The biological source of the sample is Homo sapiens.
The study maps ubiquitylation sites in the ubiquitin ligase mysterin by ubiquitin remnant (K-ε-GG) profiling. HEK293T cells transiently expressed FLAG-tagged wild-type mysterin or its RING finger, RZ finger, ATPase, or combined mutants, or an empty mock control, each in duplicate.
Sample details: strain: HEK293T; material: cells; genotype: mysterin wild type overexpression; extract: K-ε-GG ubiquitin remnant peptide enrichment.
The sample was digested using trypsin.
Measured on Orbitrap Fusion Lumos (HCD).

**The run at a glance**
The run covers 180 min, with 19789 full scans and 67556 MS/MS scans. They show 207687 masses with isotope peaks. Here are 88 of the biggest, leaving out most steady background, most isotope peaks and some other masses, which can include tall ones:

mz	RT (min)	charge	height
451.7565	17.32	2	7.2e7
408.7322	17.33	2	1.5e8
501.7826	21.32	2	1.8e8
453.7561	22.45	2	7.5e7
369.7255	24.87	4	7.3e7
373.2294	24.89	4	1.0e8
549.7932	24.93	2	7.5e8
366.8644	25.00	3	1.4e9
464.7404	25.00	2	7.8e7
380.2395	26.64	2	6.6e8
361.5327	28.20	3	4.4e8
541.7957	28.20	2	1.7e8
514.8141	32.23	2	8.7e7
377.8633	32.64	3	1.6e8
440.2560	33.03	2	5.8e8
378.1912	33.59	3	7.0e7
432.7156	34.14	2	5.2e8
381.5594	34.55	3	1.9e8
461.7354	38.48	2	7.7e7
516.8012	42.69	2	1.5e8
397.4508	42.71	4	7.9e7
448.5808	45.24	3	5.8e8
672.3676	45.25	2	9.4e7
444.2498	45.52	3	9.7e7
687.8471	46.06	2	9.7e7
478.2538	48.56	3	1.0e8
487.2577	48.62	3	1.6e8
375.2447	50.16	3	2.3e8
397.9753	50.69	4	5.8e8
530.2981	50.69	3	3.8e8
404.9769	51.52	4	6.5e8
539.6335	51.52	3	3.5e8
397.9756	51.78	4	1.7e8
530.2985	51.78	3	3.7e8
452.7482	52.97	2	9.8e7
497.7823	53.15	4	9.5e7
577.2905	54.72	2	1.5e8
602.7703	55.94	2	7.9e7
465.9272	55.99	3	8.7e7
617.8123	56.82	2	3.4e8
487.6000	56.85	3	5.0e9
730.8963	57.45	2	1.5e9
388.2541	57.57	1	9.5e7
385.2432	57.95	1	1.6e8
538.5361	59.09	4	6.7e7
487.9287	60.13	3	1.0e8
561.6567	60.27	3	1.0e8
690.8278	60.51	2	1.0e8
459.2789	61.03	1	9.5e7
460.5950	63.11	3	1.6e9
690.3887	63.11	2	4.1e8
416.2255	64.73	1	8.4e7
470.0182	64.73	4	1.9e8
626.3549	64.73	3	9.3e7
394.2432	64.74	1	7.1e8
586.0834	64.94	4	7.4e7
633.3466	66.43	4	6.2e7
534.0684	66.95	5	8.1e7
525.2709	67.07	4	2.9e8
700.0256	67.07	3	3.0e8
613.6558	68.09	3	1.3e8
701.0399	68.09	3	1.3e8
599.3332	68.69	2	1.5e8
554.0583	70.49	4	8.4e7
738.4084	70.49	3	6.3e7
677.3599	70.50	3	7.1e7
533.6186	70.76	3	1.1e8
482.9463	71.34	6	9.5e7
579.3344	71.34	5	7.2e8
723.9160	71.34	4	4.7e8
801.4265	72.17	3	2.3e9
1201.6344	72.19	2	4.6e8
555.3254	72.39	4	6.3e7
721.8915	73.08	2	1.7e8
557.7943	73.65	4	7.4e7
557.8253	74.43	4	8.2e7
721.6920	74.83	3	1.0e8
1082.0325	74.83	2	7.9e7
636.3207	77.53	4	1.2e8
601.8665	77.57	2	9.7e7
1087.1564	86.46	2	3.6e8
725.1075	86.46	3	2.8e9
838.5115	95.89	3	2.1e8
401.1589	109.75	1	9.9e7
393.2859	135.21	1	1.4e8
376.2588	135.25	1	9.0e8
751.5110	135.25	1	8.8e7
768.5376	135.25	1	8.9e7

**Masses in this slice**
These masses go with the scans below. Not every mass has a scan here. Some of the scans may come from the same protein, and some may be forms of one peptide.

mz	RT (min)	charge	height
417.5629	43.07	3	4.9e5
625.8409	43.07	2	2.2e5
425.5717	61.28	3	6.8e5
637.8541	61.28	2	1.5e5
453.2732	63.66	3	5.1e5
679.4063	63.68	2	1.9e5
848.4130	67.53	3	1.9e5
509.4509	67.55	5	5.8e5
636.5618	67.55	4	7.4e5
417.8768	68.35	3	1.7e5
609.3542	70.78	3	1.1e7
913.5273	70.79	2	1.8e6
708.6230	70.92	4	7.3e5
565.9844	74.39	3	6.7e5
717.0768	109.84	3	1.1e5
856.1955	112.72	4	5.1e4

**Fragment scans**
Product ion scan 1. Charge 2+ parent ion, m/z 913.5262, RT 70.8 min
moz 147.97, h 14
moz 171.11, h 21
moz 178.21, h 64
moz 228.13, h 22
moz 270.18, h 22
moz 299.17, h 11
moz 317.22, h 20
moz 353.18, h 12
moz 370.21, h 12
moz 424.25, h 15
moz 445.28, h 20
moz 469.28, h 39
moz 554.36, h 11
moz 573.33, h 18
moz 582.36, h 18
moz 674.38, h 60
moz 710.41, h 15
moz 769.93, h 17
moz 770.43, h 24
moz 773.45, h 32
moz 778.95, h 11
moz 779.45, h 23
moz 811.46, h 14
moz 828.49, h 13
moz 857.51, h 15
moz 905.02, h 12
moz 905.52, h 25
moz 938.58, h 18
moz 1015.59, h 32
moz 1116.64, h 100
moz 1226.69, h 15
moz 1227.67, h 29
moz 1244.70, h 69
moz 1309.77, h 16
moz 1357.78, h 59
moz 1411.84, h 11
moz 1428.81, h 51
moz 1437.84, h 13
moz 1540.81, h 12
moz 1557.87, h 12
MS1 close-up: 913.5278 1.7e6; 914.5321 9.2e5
Peptide call: GLVQALQTK[+114.0429]VTQQGLK
Posterior probability: 0.99
Also possible: nothing close
From: Fatty acid synthase (FASN, P49327)
Ion assignments: 1116.64 y9; 1244.70 y10; 674.38 y6; 1357.78 y11; 1428.81 y12; 469.28 b5; 773.45 y7; 1015.59 y8; 1227.67 y10-NH3; 905.52 parent-NH3^2+ M+1; 770.43 y13-NH3^2+; 228.13 int. VQ; 270.18 b3; 171.11 b2; 317.22 y3; 445.28 y4; 582.36 b6; 573.33 y5; 769.93 y13-H2O^2+; 710.41 b7; 1226.69 y10-H2O; 811.46 b8; 905.02 parent-NH3^2+; 778.95 y13^2+; 554.36 a6; 299.17 int. VQA

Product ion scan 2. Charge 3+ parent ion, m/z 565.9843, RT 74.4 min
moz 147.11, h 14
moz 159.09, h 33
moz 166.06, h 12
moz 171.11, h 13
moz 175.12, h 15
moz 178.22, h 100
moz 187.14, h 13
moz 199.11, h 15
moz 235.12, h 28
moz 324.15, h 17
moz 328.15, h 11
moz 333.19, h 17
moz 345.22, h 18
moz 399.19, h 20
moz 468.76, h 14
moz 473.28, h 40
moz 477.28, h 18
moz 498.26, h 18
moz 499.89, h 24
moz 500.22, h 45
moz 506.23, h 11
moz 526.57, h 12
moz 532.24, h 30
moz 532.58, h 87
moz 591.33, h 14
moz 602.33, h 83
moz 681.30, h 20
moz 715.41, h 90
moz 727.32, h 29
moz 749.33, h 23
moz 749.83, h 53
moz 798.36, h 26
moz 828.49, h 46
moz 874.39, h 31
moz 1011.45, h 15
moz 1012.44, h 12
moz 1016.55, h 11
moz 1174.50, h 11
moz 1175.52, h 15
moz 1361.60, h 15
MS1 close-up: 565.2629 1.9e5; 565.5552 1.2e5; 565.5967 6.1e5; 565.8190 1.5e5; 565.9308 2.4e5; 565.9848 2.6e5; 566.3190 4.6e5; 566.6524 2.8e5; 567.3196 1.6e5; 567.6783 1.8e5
Peptide call: TPEAVQK[+114.0429]LLEQGLR
Posterior probability: 0.99
Also possible: nothing close
From: Fatty acid synthase (FASN, P49327)
Ion assignments: 715.41 y6; 602.33 y5; 828.49 y7; 473.28 y4; 399.19 b4; 345.22 y3; 498.26 b5; 175.12 y1; 199.11 b2; 591.33 y9-NH3^2+; 171.11 a2; 328.15 b3
Probable second peptide in the scan: VPHWYHFSC[+57.0215]FWK (3+, m/z 565.26): 147.11 y1; 333.19 y2; 727.32 y5; 874.39 y6; 1011.45 y7; 1361.60 b10

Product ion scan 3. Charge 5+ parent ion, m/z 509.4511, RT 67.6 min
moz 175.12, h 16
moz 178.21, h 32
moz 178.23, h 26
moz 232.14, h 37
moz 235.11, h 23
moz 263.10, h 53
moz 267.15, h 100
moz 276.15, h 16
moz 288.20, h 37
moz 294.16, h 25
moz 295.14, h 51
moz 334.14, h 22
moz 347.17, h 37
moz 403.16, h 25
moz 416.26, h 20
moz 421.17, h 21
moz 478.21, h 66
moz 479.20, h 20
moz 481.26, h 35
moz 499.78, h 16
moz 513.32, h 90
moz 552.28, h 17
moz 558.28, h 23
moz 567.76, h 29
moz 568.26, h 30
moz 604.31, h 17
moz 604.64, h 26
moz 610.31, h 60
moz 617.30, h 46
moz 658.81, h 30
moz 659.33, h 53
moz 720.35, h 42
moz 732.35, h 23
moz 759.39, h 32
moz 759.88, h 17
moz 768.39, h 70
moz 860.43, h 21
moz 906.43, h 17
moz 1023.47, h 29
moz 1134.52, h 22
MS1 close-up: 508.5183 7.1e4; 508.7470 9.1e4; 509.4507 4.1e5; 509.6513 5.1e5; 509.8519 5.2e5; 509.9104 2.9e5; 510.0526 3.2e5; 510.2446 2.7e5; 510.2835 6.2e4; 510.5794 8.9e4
Peptide call: FDASFFGVHPK[+114.0429]QAHTMDPQLR
Posterior probability: 0.99
Also possible: nothing close
From: Fatty acid synthase (FASN, P49327)
Ion assignments: 267.15 int. FF-CO; 513.32 y4; 768.39 y12^2+; 610.31 y15^3+; 263.10 b2; 295.14 int. FF; 288.20 y2; 759.39 y6; 403.16 b4-H2O; 294.16 int. GVH; 558.28 y13^3+; 235.11 a2; 334.14 b3; 860.43 y7; 421.17 b4; 416.26 y3; 759.88 y12-NH3^2+; 175.12 y1

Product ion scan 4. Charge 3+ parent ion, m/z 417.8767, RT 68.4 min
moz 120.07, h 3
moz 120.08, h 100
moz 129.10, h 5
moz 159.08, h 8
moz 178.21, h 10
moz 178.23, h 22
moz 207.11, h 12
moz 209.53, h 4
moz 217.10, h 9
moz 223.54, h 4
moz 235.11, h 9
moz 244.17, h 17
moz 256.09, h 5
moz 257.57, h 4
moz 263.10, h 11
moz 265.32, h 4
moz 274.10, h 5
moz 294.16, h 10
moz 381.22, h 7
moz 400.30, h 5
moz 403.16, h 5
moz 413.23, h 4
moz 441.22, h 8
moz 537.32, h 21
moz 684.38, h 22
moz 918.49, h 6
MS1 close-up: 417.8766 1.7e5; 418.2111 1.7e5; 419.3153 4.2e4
Peptide call: FDASFFGVHPK
Posterior probability: 0.99
Also possible: nothing close
From: Fatty acid synthase (FASN, P49327)
Ion assignments: 120.08 immonium F; 684.38 y6; 537.32 y5; 244.17 y2; 263.10 b2; 294.16 int. GVH; 235.11 a2; 159.08 int. AS; 441.22 int. FGVH; 381.22 y3; 918.49 y8; 403.16 b4-H2O; 129.10 y1-H2O; 274.10 int. DAS; 256.09 int. DAS-H2O

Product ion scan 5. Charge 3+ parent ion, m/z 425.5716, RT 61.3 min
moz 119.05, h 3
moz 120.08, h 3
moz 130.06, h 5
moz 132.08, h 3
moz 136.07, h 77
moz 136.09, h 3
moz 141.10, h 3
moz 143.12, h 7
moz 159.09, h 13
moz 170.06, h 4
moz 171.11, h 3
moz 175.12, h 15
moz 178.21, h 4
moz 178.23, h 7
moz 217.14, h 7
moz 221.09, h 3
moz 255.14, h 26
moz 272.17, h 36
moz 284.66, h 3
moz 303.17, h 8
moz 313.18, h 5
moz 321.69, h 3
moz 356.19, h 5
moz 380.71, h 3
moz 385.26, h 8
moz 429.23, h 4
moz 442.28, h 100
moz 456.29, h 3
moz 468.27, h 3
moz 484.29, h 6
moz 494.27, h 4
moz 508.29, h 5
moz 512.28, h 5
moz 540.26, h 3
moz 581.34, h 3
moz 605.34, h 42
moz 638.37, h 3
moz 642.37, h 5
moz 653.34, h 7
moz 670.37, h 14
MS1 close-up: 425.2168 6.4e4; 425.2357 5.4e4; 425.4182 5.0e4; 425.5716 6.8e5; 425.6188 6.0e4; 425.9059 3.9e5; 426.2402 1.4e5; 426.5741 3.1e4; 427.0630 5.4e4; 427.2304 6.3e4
Peptide call: WK[+114.0429]AGLYGLPR
Posterior probability: 0.99
Also possible: nothing close
From: Fatty acid synthase (FASN, P49327)
Ion assignments: 442.28 y4; 136.07 immonium Y; 605.34 y5; 272.17 y2; 255.14 y2-NH3; 175.12 y1; 670.37 b5; 159.09 immonium W; 385.26 y3; 303.17 y5^2+; 653.34 b5-NH3; 143.12 int. GL-CO; 484.29 int. K[+114.0429]AGL; 642.37 a5; 429.23 b2; 221.09 int. YG; 171.11 int. GL; 540.26 b4-NH3

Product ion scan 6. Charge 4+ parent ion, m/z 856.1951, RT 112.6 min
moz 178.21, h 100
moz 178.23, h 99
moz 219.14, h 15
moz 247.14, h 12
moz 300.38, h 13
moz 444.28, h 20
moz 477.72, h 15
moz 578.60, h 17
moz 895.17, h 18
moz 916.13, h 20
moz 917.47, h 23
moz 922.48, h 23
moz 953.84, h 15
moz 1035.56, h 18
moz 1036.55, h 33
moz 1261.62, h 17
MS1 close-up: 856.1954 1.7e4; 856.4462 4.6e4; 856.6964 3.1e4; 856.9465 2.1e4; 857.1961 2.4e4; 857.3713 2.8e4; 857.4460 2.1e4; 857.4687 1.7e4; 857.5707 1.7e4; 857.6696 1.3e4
Peptide call: LPEDPLLSGLLDSPALK[+114.0429]AC[+57.0215]LDTAVENMPSLK
Posterior probability: 0.60
Also possible: nothing close
From: Fatty acid synthase (FASN, P49327), if the peptide is right
Ion assignments: 1036.55 y18^2+; 917.47 y8; 922.48 b9; 444.28 y4; 1035.56 b10

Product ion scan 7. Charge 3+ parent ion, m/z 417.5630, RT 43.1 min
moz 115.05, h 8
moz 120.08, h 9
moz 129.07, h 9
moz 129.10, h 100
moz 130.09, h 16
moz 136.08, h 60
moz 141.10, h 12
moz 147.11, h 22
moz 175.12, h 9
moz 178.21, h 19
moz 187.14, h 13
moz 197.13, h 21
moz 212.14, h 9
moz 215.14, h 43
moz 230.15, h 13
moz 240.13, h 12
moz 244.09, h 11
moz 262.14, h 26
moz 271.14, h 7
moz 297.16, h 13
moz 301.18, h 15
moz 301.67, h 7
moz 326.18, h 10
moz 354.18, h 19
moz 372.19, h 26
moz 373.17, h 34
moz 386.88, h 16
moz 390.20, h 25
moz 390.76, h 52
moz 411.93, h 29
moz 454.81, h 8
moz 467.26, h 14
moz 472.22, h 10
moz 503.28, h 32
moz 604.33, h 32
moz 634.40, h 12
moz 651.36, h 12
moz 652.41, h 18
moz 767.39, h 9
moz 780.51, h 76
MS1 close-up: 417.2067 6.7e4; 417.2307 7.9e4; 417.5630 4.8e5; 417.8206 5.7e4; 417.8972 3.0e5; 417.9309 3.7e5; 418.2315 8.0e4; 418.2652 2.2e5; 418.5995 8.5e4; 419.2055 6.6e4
Peptide call: QK[+114.0429]LYTLQDK
Posterior probability: 0.99
Also possible: nothing close
From: Fatty acid synthase (FASN, P49327)
Ion assignments: 129.10 y1-H2O; 136.08 immonium Y; 373.17 y3-NH3; 503.28 y4; 604.33 y5; 372.19 y3-H2O; 262.14 y2; 390.20 y3; 147.11 y1; 354.18 b2-NH3; 130.09 y1-NH3; 467.26 b3-NH3; 767.39 y6

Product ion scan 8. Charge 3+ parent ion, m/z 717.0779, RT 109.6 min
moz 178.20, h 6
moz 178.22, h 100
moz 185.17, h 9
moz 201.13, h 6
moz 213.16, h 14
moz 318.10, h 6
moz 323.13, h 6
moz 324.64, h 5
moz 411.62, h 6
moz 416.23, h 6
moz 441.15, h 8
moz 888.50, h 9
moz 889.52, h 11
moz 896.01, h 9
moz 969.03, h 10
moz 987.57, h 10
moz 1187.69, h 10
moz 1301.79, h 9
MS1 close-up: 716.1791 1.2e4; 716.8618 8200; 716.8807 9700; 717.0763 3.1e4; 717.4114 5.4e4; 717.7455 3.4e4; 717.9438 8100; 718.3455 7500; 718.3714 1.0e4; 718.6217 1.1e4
Peptide call: VLFPATGYLSIVWK[+114.0429]TLAR
Posterior probability: 0.90
Also possible: nothing close
From: Fatty acid synthase (FASN, P49327)
Ion assignments: 213.16 b2; 987.57 y7; 1187.69 y9; 969.03 y16^2+; 888.50 y6; 185.17 a2

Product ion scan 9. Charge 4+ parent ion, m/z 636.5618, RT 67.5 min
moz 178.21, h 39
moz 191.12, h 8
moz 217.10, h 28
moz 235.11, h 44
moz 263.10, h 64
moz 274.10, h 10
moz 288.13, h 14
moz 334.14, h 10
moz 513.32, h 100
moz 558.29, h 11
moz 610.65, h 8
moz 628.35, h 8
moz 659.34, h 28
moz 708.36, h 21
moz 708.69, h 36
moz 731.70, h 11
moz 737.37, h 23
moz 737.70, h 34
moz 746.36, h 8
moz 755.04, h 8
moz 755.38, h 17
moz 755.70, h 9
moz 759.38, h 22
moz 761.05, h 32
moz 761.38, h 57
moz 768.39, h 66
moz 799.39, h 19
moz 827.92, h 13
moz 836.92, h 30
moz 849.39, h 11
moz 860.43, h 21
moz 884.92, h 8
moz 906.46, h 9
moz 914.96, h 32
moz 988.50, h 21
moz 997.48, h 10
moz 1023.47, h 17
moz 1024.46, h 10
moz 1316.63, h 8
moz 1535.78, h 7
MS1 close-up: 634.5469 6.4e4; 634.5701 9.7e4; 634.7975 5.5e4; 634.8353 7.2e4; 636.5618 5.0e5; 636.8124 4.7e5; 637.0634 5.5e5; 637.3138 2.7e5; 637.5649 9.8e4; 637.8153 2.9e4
Same neutral mass as scan 3, at another charge and at about the same time. Recurring here: that scan's b2, b3, y4, y6, y7, y12^2+ and y13^3+.
Peptide call: FDASFFGVHPK[+114.0429]QAHTMDPQLR
Posterior probability: 0.99
Also possible: nothing close
From: Fatty acid synthase (FASN, P49327)
Ion assignments: 513.32 y4; 768.39 y12^2+; 263.10 b2; 761.38 y19^3+ M+1; 235.11 a2; 708.69 y17^3+ M+1; 737.70 y18^3+ M+1; 761.05 y19^3+; 914.96 y15^2+; 836.92 y13^2+; 659.34 y16^3+; 737.37 y18^3+; 759.38 y6; 708.36 y17^3+; 860.43 y7; 988.50 y16^2+; 799.39 y20^3+; 827.92 y13-H2O^2+; 558.29 y13^3+; 274.10 int. DAS; 997.48 y8; 334.14 b3; 906.46 y15-NH3^2+; 628.35 y5; 1535.78 y12

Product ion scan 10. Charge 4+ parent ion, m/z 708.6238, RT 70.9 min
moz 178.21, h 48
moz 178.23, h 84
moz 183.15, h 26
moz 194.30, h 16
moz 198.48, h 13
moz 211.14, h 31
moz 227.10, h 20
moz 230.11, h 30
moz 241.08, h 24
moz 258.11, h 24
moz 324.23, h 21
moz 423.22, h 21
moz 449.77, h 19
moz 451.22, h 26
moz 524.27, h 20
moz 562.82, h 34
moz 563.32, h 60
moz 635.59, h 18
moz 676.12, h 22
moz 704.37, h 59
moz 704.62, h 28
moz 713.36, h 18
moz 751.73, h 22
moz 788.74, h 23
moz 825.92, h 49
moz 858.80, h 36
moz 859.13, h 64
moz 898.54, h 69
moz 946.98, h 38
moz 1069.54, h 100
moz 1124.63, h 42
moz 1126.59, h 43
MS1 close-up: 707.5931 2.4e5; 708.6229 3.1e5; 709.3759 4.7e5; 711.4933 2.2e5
Peptide call: QEPLLIGSTK[+114.0429]SNMGHPEPASGLAALAK
Posterior probability: 0.90
Also possible: nothing close
From: Fatty acid synthase (FASN, P49327)
Ion assignments: 1069.54 y21^2+; 898.54 y10; 859.13 y25^3+ M+1; 563.32 b5-H2O; 704.37 parent-NH3^4+; 825.92 y17^2+; 1124.63 y12; 946.98 y18^2+; 858.80 y25^3+; 562.82 y12^2+; 211.14 int. PL; 230.11 a2; 704.62 parent-NH3^4+ M+1; 451.22 b4-NH3; 183.15 int. PL-CO; 258.11 b2; 241.08 b2-NH3; 788.74 y23^3+; 324.23 int. PLL; 227.10 int. EP; 449.77 y10^2+; 713.36 y21^3+

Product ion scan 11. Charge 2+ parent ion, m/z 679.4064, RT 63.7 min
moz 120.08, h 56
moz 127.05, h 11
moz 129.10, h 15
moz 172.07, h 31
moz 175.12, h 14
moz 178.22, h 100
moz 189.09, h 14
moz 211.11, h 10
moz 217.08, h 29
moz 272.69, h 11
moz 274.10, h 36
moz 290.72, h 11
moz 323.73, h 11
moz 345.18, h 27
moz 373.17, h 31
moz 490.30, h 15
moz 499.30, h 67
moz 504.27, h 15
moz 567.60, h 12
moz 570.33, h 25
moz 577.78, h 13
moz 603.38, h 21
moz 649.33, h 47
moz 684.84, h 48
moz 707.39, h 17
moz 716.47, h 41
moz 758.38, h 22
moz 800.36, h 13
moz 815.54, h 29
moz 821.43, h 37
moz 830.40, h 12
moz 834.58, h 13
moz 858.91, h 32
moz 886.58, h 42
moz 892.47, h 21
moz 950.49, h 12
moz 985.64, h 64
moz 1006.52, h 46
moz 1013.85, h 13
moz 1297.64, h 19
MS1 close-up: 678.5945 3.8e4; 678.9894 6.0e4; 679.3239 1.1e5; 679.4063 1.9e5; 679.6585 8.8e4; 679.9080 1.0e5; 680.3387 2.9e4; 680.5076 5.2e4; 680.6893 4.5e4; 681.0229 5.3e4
Peptide call: SEGVVAVLLTK[+114.0429]K
Posterior probability: 0.98
Also possible: nothing close
From: Fatty acid synthase (FASN, P49327)
Ion assignments: 985.64 y8; 886.58 y7; 716.47 y5; 274.10 b3; 373.17 b4; 217.08 b2; 815.54 y6; 345.18 a4; 603.38 y4; 129.10 y1-H2O; 490.30 y3; 189.09 a2
Probable second peptide in the scan: GNFGGSFAGSFGGAGGHAPGVAR (3+, m/z 678.99): 172.07 b2; 175.12 y1; 499.30 y5; 570.33 y6; 707.39 y7; 1006.52 y12; 1297.64 y15

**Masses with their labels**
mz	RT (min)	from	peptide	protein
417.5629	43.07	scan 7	QK[+114.0429]LYTLQDK	FASN
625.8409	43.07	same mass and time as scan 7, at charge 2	QK[+114.0429]LYTLQDK	FASN
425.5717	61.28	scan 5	WK[+114.0429]AGLYGLPR	FASN
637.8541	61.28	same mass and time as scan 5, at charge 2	WK[+114.0429]AGLYGLPR	FASN
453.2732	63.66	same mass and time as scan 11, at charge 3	SEGVVAVLLTK[+114.0429]K	FASN
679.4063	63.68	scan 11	SEGVVAVLLTK[+114.0429]K	FASN
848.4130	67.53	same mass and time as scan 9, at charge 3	FDASFFGVHPK[+114.0429]QAHTMDPQLR	FASN
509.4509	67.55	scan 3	FDASFFGVHPK[+114.0429]QAHTMDPQLR	FASN
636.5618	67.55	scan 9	FDASFFGVHPK[+114.0429]QAHTMDPQLR	FASN
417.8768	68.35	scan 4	FDASFFGVHPK	FASN
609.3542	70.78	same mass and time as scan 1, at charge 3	GLVQALQTK[+114.0429]VTQQGLK	FASN
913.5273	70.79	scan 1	GLVQALQTK[+114.0429]VTQQGLK	FASN
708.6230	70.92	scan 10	QEPLLIGSTK[+114.0429]SNMGHPEPASGLAALAK	FASN
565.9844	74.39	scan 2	TPEAVQK[+114.0429]LLEQGLR	FASN
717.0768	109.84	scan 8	VLFPATGYLSIVWK[+114.0429]TLAR	FASN
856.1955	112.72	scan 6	LPEDPLLSGLLDSPALK[+114.0429]AC[+57.0215]LDTAVENMPSLK (uncertain)	FASN, if the peptide is right

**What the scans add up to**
- Scans 1, 2, 3, 4, 5, 7, 8, 9, 10 and 11: 9 peptides of Fatty acid synthase (FASN, P49327). These scans cover residues 40-49, 60-80, 225-236, 317-343, 430-443, 884-901, 1064-1072 and 1143-1158 of its 2511 residues. Scan 6 may belong here too.